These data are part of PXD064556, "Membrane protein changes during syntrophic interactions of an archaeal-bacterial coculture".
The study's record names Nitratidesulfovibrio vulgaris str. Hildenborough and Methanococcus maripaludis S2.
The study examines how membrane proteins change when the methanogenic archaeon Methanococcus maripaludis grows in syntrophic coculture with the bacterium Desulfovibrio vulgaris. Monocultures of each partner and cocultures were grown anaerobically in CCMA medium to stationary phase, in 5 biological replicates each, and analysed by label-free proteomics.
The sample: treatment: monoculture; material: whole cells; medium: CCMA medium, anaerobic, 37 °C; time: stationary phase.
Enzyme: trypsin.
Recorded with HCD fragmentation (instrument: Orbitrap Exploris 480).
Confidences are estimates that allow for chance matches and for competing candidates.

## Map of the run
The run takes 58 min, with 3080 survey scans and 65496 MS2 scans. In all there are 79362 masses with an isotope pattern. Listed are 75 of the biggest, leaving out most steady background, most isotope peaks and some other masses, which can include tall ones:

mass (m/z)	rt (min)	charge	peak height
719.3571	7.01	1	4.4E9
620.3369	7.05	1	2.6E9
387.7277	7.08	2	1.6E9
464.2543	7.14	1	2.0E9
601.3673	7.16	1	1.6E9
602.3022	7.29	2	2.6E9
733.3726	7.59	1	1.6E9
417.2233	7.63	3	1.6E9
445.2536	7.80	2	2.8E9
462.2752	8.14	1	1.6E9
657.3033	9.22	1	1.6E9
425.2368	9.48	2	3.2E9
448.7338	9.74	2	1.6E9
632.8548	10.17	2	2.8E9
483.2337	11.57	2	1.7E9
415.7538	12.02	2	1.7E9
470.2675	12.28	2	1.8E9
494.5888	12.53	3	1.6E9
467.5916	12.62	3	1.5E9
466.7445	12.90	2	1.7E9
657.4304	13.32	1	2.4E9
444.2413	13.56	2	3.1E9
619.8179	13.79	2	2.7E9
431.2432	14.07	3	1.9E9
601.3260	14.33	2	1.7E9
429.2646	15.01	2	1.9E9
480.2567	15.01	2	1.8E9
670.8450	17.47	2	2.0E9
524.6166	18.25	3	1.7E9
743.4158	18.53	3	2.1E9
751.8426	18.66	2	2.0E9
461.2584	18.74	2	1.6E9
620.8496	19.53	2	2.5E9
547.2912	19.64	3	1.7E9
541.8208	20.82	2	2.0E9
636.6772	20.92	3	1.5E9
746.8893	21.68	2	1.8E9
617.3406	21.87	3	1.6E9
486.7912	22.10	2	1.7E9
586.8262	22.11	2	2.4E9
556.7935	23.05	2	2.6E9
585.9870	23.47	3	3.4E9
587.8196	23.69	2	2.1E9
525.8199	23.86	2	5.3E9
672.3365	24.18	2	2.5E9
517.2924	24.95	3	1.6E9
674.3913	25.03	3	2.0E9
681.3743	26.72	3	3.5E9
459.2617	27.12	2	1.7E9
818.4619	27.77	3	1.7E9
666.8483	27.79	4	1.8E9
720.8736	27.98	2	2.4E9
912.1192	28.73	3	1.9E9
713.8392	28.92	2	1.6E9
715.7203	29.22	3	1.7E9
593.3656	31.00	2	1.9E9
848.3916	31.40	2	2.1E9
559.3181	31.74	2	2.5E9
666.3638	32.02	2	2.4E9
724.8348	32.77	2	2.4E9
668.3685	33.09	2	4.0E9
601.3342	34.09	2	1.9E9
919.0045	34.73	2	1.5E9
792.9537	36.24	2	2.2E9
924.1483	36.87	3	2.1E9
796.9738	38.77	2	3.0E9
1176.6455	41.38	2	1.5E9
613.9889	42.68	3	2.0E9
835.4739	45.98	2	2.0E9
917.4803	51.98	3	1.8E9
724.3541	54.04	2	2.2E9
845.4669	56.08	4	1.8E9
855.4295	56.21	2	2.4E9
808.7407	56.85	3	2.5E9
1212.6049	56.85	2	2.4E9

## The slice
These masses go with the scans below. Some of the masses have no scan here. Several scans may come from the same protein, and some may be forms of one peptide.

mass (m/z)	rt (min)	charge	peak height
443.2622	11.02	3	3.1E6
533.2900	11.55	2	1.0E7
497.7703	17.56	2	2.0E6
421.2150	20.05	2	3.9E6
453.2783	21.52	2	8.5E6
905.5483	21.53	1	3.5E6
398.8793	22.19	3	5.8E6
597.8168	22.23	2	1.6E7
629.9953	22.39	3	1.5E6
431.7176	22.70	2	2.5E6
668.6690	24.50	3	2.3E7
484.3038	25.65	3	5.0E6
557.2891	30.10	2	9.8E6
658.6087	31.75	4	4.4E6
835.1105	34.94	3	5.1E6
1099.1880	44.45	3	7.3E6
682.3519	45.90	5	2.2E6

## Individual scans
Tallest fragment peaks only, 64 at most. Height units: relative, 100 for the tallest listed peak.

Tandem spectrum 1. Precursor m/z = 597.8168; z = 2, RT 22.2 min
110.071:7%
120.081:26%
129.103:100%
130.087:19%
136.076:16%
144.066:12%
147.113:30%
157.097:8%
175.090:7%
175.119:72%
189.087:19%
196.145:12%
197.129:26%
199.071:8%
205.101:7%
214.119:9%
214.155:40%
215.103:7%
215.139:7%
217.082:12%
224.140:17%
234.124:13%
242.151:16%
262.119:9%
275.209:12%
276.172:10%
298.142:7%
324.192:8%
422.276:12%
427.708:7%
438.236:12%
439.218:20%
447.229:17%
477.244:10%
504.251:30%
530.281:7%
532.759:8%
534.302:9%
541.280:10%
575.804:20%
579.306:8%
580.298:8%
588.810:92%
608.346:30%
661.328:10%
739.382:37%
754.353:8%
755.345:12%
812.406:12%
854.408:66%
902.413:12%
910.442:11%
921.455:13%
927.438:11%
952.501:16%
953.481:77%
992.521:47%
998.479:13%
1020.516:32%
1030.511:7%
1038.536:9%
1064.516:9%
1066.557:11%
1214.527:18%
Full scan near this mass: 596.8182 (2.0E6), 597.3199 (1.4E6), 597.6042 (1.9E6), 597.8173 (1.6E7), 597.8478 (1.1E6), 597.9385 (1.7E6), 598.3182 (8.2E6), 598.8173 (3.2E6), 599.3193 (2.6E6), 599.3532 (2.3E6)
Peptide call: QLVDMGEFKK
Chance of being right: 0.99
Assignments:
y1-H2O 129.103
precursor-H2O++ 588.810
y8 953.481
y7 854.408
a2 214.155
y6 739.382
y5 608.346
y1 147.113
imm. F 120.081
b4-NH3 439.218
y1-NH3 130.087
b2-H2O 224.140
b2 242.151
b4-H2O 438.236
b7-H2O 755.345
y3 422.276
y2 275.209
b8-H2O 902.413
y9 1066.557
y8++ 477.244
FK internal 276.172
b3-NH3 324.192
b9-H2O 1030.511
VD internal 215.103
y7++ 427.708

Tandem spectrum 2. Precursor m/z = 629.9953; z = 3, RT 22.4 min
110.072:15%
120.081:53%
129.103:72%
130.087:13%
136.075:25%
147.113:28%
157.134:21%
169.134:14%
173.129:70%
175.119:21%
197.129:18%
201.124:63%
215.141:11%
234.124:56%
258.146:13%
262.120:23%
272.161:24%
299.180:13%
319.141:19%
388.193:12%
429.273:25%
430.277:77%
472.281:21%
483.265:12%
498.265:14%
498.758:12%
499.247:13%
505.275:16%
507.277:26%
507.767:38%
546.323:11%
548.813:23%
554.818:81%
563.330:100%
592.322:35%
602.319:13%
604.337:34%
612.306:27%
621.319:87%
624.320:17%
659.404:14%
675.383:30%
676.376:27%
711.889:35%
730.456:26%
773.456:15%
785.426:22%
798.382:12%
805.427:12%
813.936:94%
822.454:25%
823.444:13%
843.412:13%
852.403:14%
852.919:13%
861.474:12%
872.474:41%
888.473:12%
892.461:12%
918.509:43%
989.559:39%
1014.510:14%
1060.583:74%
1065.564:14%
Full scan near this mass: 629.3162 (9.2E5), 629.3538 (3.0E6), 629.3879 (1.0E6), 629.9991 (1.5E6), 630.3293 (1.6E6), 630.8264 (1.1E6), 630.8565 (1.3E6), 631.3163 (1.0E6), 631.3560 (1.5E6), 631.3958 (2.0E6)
Peptide call: NFGFAGTKDKFAVTTQR
Chance of being right: 0.99
Assignments:
y15++ 813.936
a2 234.124
imm. F 120.081
y13++ 711.889
y5 604.337
y6 675.383
y12++ 676.376
y7 822.454
AVT internal 272.161
b2 262.120
y14++ 785.426
y1 175.119
b3 319.141
precursor-NH3+++ 624.320
y4 505.275
y9 1065.564
y7-NH3 805.427

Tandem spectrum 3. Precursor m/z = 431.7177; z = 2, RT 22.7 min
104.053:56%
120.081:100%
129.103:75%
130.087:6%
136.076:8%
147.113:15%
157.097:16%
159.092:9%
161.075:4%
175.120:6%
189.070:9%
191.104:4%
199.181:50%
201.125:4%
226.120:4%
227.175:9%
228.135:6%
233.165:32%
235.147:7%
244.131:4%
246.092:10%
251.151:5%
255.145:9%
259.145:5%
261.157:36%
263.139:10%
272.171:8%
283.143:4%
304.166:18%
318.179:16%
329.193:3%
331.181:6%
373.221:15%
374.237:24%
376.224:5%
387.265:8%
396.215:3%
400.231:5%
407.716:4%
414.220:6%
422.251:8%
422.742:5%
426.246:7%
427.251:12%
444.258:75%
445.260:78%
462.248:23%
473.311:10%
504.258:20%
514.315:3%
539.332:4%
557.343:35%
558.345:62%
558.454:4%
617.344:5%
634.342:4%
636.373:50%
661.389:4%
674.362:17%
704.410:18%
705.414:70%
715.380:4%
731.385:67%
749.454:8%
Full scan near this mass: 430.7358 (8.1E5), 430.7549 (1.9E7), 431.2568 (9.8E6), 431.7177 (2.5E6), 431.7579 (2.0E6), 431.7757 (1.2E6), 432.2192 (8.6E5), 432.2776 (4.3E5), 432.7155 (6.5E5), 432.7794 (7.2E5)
Peptide call: MGGLWGNK
Chance of being right: 0.99
Assignments:
y1-H2O 129.103
y7 731.385
imm. M 104.053
y2 261.157
y4 504.258
y6 674.362
y3 318.179
y1 147.113
b3 246.092
b2 189.070
imm. W 159.092
y1-NH3 130.087
GGL internal 228.135
y5 617.344
y2-NH3 244.131
a2 161.075
Likely co-fragmented peptide: GVFLATPR/2 at m/z 430.76, with b2 157.097, y1 175.120, y2 272.171, b3 304.166, y3 373.221, y4 444.258, y5 557.343, y6 704.410

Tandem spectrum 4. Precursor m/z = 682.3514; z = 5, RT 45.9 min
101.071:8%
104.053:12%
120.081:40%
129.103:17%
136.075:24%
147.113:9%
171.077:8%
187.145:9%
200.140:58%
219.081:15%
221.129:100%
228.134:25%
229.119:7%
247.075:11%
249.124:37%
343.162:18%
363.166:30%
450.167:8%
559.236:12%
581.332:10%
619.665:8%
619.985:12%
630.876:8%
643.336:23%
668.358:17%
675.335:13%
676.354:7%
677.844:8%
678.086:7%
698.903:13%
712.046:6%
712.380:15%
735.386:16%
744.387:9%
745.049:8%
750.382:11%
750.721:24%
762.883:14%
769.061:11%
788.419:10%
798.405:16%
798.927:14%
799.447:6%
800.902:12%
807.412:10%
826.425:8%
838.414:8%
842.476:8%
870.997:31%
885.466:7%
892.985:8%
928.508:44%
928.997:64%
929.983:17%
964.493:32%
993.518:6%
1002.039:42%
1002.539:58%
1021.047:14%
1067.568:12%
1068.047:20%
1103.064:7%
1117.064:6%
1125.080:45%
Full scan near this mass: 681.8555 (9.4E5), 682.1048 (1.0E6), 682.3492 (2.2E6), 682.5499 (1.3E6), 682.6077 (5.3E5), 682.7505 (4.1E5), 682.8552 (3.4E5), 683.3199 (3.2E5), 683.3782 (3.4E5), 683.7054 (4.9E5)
Peptide call: unknown

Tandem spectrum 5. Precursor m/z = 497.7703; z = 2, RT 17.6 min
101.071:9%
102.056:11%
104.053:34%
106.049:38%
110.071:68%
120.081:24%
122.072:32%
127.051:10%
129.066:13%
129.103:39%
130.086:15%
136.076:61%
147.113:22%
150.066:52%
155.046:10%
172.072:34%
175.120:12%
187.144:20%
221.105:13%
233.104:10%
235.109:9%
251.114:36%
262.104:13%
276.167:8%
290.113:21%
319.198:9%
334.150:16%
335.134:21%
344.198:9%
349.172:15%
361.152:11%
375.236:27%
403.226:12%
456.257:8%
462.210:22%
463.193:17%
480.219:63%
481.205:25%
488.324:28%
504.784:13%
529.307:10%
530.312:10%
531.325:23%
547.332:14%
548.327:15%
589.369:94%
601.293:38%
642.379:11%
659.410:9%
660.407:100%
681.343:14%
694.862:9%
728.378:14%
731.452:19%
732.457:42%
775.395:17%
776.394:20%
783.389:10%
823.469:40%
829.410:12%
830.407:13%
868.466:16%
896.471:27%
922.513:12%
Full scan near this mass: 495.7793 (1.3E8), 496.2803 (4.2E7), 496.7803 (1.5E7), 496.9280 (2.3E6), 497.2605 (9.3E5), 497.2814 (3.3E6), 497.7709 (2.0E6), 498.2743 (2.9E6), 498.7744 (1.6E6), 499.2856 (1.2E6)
Peptide call: GNYATIVTR
Chance of being right: 0.99
Assignments:
y6 660.407
y5 589.369
imm. Y 136.076
y7 823.469
b2 172.072
y4 488.324
y3 375.236
b3 335.134
y1 175.120
b2-NH3 155.046
y2 276.167
Likely co-fragmented peptide: TIRDDLDEVREK/3 at m/z 496.93, with y1 147.113, y4 531.325, b5 601.293, y6 775.395, b7 829.410

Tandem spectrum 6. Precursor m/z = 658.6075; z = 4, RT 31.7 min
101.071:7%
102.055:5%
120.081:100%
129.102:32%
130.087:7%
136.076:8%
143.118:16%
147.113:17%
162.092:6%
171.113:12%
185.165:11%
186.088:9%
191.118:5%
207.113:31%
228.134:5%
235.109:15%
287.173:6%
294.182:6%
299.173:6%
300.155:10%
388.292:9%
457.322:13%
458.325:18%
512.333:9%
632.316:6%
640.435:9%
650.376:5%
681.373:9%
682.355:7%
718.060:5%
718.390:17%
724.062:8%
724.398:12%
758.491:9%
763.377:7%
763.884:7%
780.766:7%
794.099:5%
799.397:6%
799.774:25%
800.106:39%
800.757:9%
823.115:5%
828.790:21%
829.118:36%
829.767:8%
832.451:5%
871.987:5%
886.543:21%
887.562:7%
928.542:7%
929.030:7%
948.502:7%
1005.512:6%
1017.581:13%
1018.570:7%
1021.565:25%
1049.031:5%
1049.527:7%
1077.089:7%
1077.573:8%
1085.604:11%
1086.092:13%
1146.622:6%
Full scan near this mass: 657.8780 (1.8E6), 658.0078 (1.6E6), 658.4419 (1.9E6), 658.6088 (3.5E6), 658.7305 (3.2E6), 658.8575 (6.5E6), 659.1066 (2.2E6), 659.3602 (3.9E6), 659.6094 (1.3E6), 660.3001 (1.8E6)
Peptide call: FSGGIQGEIEKEIVERENLDLKK
Chance of being right: 0.90
Assignments:
imm. F 120.081
y21+++ 13C 800.106
b22+++ 829.118
y1-H2O 129.102
a2 207.113
y17++ 1021.565
y21+++ 799.774
y22+++ 828.790
y1 147.113
GI-CO internal 143.118
b2 235.109
y18+++ 13C 724.398
GI internal 171.113
y18++ 1085.604
GEI internal 300.155
y3 388.292
QG internal 186.088
y17+++ 681.373
y18+++ 724.062
y18-NH3++ 1077.089
y20+++ 780.766
y1-NH3 130.087
y15++ 928.542
imm. Q 101.071
y7+++ 287.173
GIQ internal 299.173
y14++ 871.987
NL internal 228.134
imm. E 102.055

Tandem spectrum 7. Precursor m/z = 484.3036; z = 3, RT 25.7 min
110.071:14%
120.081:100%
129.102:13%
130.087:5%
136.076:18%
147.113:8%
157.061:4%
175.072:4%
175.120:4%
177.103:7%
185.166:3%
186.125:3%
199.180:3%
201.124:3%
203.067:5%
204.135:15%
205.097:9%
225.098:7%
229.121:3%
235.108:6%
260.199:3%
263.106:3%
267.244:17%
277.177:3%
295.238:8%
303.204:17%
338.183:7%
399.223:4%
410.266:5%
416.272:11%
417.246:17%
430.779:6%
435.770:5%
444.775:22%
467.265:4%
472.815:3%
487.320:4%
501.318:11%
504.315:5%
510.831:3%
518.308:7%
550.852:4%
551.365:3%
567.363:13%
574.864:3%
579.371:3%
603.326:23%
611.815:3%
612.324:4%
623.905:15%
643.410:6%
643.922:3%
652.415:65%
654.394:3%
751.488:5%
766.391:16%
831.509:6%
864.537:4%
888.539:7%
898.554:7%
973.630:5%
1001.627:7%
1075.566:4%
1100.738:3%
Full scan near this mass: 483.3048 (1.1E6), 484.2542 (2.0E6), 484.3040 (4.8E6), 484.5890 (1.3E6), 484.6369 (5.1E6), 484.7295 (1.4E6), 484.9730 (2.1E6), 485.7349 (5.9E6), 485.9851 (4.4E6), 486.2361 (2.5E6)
Peptide call: FGLIRPITHIVGK
Chance of being right: 0.50
Also possible: FGLLRPITHIVGK, 0.50
These differ only by I and L, which have the same mass.
Assignments (top candidate):
imm. F 120.081
y12++ 652.415
y3 303.204
y2 204.135
y11++ 623.905
imm. H 110.071
y1-H2O 129.102
y10++ 567.363
y11+++ 416.272
b2 205.097
y1 147.113
b9++ 518.308
b8 898.554
a2 177.103
y12-H2O++ 643.410
y1-NH3 130.087
y8 864.537
y6 654.394
y5++ 277.177
y2-H2O 186.125

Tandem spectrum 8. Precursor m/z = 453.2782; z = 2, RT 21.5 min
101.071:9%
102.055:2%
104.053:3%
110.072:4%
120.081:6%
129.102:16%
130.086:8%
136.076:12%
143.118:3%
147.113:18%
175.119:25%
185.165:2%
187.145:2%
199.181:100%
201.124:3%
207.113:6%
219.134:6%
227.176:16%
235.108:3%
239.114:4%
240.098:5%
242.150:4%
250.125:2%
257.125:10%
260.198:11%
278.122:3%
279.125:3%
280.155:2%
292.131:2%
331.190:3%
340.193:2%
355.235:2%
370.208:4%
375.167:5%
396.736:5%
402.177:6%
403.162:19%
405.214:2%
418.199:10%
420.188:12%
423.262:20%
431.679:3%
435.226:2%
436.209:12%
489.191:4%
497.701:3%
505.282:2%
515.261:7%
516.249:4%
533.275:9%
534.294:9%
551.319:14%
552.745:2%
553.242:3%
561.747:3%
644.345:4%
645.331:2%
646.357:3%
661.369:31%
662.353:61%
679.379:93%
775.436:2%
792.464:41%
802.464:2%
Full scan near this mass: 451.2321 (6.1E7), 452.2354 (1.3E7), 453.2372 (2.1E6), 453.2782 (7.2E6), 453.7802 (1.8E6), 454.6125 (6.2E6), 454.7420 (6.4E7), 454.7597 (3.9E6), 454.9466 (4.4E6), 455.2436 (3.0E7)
Peptide call: LIQQYLK
Chance of being right: 0.99
Assignments:
a2 199.181
y5 679.379
y5-NH3 662.353
y6 792.464
y3 423.262
y1 147.113
y1-H2O 129.102
b2 227.176
y4 551.319
QQY internal 420.188
imm. Y 136.076
y2 260.198
QQ internal 257.125
y4-NH3 534.294
imm. Q 101.071
IQQY internal 533.275
y1-NH3 130.086
y6++ 396.736
IQQ internal 370.208
IQ internal 242.150
b5 646.357
b3 355.235
QYL internal 405.214
y5++ 340.193
y6-NH3 775.436
QY internal 292.131

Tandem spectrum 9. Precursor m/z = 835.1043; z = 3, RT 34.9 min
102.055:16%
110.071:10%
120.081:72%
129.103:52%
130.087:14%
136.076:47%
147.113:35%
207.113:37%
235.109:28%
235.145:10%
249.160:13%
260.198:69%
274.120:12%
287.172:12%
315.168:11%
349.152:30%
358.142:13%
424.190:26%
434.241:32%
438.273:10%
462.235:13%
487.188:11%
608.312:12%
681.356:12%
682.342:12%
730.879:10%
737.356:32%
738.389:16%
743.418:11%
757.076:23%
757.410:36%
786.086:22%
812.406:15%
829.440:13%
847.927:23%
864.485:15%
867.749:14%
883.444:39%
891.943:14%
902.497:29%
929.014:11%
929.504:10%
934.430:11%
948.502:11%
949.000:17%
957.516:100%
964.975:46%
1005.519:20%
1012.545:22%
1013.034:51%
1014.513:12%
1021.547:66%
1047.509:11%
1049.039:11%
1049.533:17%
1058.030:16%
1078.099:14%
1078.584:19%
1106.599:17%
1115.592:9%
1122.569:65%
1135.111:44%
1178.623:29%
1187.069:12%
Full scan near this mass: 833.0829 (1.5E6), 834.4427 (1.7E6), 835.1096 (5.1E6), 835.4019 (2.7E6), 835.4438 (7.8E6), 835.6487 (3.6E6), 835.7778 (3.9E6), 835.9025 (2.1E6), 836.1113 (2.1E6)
Relative to scan 6, the neutral mass is about 128.11 Da lighter. The peaks in common include that scan's b2 and y1. Moved by the same mass, divided by the ion's charge: that scan's y15++ to 864.485 (y14++ here), y17++ to 957.516 (y16++ here), y18++ to 1021.547 (y17++ here), y21+++ to 757.076 (y20+++ here), y22+++ to 786.086 (y21+++ here).
Peptide call: FSGGIQGEIEKEIVERENLDLK
Chance of being right: 0.90
Assignments:
y16++ 957.516
imm. F 120.081
y2 260.198
y17++ 1021.547
b20++ 1122.569
y1-H2O 129.103
y17-NH3++ 1013.034
y20++ 1135.111
a2 207.113
y20+++ 13C 757.410
y1 147.113
a5 434.241
b4 349.152
y21++ 1178.623
b2 235.109
y20+++ 757.076
y21+++ 786.086
y17-H2O++ 1012.545
y16-NH3++ 949.000
y19++ 1106.599
imm. E 102.055
y14++ 864.485
y18++ 1078.099
y1-NH3 130.087
precursor-NH3+++ 829.440
b5 462.235
b3-H2O 274.120
y15++ 929.014
SGGI internal 315.168
y12++ 743.418
y16-H2O++ 948.502
Likely co-fragmented peptide: LYM[Oxidation]IAEPMEESVYAAYVEGKLHDEDYKK/4 at m/z 835.15, with b3 424.190, y3 438.273, b5 608.312, y5 682.342, b6 737.356, y7 934.430, y8 1047.509

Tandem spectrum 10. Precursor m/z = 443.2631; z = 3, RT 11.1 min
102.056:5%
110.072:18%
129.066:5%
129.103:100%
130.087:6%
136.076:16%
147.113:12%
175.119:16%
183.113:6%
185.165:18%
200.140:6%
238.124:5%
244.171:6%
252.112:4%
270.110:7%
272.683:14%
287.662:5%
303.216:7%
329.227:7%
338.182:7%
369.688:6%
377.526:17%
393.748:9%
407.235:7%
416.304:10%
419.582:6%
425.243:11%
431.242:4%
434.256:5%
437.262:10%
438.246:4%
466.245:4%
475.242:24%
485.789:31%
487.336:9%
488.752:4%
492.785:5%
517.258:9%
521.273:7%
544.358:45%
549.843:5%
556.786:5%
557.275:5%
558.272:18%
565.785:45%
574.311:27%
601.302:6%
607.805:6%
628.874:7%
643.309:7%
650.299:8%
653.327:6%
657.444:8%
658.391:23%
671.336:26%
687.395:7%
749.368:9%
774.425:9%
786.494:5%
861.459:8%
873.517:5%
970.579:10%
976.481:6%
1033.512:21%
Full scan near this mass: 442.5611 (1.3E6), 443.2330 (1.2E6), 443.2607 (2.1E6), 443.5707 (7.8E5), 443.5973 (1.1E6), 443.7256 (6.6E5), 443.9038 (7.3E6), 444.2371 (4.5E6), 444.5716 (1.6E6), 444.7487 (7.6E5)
Peptide call: VGTTSPQIQRLK
Chance of being right: 0.55
Also possible: none of these, 0.45
Assignments:
a2 129.103
y4 544.358
b7 671.336
y4++ 272.683
y1 147.113
precursor-H2O+++ 437.262
y3 416.304
y5 657.444
y5++ 329.227
b7-H2O 653.327
y3-NH3++ 200.140
y1-NH3 130.087

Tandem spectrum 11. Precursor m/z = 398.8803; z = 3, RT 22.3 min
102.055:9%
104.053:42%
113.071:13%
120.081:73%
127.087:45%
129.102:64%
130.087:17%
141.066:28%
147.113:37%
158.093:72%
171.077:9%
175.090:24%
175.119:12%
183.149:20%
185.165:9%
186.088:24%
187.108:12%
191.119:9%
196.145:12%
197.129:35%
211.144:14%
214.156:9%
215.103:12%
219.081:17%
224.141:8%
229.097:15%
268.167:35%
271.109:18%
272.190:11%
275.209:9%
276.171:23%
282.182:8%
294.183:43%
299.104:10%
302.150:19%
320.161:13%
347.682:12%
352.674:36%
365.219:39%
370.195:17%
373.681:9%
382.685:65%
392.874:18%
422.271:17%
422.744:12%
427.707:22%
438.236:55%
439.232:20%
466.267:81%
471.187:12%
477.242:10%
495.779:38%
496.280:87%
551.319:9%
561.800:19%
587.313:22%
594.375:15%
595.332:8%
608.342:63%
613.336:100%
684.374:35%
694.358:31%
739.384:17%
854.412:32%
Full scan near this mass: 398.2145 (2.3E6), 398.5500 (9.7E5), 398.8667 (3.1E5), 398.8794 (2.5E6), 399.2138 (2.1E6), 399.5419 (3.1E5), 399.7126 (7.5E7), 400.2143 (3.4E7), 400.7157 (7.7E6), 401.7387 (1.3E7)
The same neutral mass as scan 1, at another charge and at about the same time. The peaks in common include that scan's y1, y2, y3, y5, y6, y7, y7++ and y8++.
Peptide call: QLVDMGEFKK
Chance of being right: 0.99
Assignments:
imm. F 120.081
y1-H2O 129.102
y5 608.342
b4-H2O 438.236
imm. M 104.053
y1 147.113
y7 854.412
y7++ 427.707
precursor-H2O+++ 392.874
y6++ 370.195
y1-NH3 130.087
y3 422.271
y6 739.384
y8++ 477.242
y2 275.209
a2 214.156
y4 551.319
imm. E 102.055
b2-H2O 224.141
Likely co-fragmented peptide: NAFTAFK/2 at m/z 399.71, with b2 186.088, y2 294.183, y3 365.219, y4 466.267, y5 613.336, y6 684.374

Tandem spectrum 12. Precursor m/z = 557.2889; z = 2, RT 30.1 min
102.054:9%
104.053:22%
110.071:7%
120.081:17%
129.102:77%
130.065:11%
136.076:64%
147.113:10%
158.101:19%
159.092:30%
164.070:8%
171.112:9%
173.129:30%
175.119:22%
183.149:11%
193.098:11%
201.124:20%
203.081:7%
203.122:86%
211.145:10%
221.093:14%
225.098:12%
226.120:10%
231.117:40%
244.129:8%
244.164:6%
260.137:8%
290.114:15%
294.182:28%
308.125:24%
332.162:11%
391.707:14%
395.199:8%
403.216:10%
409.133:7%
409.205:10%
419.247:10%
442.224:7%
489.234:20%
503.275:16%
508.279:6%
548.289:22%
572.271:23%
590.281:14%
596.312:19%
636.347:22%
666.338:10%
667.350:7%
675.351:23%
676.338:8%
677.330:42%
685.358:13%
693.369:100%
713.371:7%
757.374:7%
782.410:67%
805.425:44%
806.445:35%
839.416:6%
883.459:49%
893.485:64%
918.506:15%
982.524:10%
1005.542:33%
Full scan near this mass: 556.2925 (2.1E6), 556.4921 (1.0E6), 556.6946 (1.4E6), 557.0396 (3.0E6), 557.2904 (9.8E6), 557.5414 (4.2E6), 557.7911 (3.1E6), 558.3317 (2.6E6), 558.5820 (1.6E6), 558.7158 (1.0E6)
Peptide call: MVTPIYDFK
Chance of being right: 0.99
Assignments:
a2 203.122
y1-H2O 129.102
y6 782.410
imm. Y 136.076
y7 883.459
b2 231.117
y2 294.182
y4 572.271
imm. M 104.053
precursor-H2O++ 548.289
PIYD internal 489.234
imm. F 120.081
y6++ 391.707
y5 685.358
b3 332.162
y1 147.113
y3 409.205
y8 982.524
y5-H2O 667.350

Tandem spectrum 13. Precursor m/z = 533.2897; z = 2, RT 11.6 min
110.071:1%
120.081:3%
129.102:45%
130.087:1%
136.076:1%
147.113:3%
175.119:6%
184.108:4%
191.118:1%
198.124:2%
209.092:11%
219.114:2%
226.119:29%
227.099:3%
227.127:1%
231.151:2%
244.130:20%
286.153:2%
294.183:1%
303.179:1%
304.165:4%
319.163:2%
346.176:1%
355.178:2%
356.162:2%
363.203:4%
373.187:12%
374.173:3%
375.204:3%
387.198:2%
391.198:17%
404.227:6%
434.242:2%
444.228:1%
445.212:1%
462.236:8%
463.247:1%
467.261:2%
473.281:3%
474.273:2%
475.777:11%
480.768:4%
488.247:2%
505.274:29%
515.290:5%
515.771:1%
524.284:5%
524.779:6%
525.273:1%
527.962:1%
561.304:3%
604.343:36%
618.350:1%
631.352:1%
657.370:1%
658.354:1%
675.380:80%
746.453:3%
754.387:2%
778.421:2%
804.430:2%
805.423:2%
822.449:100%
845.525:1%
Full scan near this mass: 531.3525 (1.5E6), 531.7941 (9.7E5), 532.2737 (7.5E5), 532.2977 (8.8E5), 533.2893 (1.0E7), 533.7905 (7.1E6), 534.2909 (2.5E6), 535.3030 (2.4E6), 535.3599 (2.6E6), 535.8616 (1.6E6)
Against scan 2, the neutral mass is about 822.40 Da lighter. Shared peaks include scan 2's y1, y4, y5, y6 and y7.
Peptide call: DKFAVTTQR
Chance of being right: 0.99
Assignments:
y7 822.449
y6 675.380
y5 604.343
y4 505.274
b2-H2O 226.119
b2 244.130
b3 391.198
b3-H2O 373.187
y8++ 475.777
b4 462.236
y3 404.227
precursor-NH3++ 524.779
y1 175.119
precursor-H2O++ 524.284
a3 363.203
b5 561.304
imm. F 120.081
b3-NH3 374.173
y7-NH3 805.423
y2-NH3 286.153
FA internal 219.114
y3-NH3 387.198
y8-NH3++ 467.261
a4 434.242
y4-NH3 488.247
y2 303.179
y6-NH3 658.354
y6-H2O 657.370
b4-NH3 445.212
b4-H2O 444.228
FA-CO internal 191.118

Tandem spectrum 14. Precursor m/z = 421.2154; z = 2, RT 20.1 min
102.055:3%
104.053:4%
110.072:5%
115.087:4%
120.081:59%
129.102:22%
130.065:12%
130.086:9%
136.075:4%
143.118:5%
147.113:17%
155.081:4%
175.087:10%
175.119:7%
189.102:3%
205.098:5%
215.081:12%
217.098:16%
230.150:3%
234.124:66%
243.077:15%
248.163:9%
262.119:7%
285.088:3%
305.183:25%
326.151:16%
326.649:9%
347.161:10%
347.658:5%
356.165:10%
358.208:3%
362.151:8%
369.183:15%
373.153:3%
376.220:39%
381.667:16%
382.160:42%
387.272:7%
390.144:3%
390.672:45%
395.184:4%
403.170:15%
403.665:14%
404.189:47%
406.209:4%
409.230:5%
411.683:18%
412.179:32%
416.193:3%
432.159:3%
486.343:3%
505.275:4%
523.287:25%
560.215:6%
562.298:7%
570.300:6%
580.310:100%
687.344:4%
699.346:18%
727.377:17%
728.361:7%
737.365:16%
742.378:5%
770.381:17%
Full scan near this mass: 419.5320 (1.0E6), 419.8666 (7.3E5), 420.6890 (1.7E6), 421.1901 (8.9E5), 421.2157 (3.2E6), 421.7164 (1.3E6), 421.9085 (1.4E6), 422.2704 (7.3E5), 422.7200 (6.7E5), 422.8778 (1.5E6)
Peptide call: NFGFAGTK
Chance of being right: 0.99
Assignments:
y6 580.310
a2 234.124
imm. F 120.081
y4 376.220
y5 523.287
y3 305.183
y1-H2O 129.102
y1 147.113
y7 727.377
y1-NH3 130.086
y2 248.163
b2 262.119
y6-H2O 562.298
FG internal 205.098
y5-H2O 505.275
y4-H2O 358.208
y2-H2O 230.150

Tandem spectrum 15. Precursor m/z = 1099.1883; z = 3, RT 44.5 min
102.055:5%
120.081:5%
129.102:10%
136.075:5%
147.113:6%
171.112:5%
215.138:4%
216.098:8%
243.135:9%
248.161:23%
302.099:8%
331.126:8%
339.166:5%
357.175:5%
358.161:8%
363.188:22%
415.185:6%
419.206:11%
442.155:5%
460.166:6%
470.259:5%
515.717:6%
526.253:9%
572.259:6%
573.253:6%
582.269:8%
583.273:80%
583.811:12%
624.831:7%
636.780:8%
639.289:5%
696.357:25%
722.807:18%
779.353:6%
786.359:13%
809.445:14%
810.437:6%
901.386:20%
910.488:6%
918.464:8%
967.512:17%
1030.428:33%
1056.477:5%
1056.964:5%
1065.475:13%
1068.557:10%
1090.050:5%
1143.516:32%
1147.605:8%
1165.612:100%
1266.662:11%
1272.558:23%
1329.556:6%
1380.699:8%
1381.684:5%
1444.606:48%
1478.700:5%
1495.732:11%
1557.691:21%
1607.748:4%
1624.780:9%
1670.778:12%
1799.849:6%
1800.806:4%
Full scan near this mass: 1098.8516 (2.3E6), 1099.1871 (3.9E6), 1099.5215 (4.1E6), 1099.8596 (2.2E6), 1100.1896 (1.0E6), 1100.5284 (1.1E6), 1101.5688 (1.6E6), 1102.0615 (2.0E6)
Peptide call: RFDYGFDELEGDILEDNTPTGTLIGYDTK via the M+1 peak
Chance of being right: 0.99
Assignments:
y11 1165.612
y5 583.273
b12 1444.606
b8 1030.428
b9 1143.516
y6 696.357
b10 1272.558
y2 248.161
y3 363.188
b13 1557.691
b7 901.386
b12++ 722.807
y9 967.512
y7 809.445
b6 786.359
b18++ 1065.475
b14 1670.778
y12 1266.662
y14 1495.732
b3 419.206
y1-H2O 129.102
y10 1068.557
y15 1624.780
EL internal 243.135
y4 526.253
y11-H2O 1147.605
b10++ 636.780
DNT internal 331.126
NT internal 216.098
b4 582.269
EGD internal 302.099
y13 1380.699
DEL internal 358.161
y12-H2O++ 624.831
LEGD internal 415.185
y1 147.113
b13++ 779.353
b9++ 572.259
EDNT internal 460.166
b8++ 515.717
y8 910.488
imm. E 102.055
imm. Y 136.075
b5 639.289
PTGTL internal 470.259
b18-H2O++ 1056.477
IG internal 171.112
imm. F 120.081
y14-NH3 1478.700
b18-NH3++ 1056.964
TL internal 215.138
y15-NH3 1607.748

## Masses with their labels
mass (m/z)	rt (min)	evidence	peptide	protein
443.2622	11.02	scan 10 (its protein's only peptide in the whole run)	VGTTSPQIQRLK (uncertain)	Uncharacterized protein (A0A2L1C8I3), if the peptide is right (rests on one peptide)
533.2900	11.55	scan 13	DKFAVTTQR	truD2
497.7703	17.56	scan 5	GNYATIVTR	truD2
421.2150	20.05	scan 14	NFGFAGTK	truD2
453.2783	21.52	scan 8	LIQQYLK	truD2
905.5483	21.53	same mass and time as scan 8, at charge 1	LIQQYLK	truD2
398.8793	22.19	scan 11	QLVDMGEFKK	truD2
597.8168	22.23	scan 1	QLVDMGEFKK	truD2
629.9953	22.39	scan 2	NFGFAGTKDKFAVTTQR	truD2
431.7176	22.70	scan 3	MGGLWGNK	truD2
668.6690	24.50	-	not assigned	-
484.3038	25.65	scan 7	FGLIRPITHIVGK (I or L uncertain)	truD2
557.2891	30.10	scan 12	MVTPIYDFK	truD2
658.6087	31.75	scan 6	FSGGIQGEIEKEIVERENLDLKK	truD2
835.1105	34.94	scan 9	FSGGIQGEIEKEIVERENLDLK	truD2
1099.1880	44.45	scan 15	RFDYGFDELEGDILEDNTPTGTLIGYDTK via the M+1 peak	truD2
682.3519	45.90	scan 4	not assigned	-

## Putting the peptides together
- Scans 1, 2, 3, 5, 6, 7, 8, 9, 11, 12, 13, 14 and 15: 12 peptides of Probable tRNA pseudouridine synthase D 2 (truD2, Q6LZL0). These scans cover residues 85-101, 134-141, 176-188, 218-227, 242-248, 283-334, 350-358 and 375-383 of its 390 residues.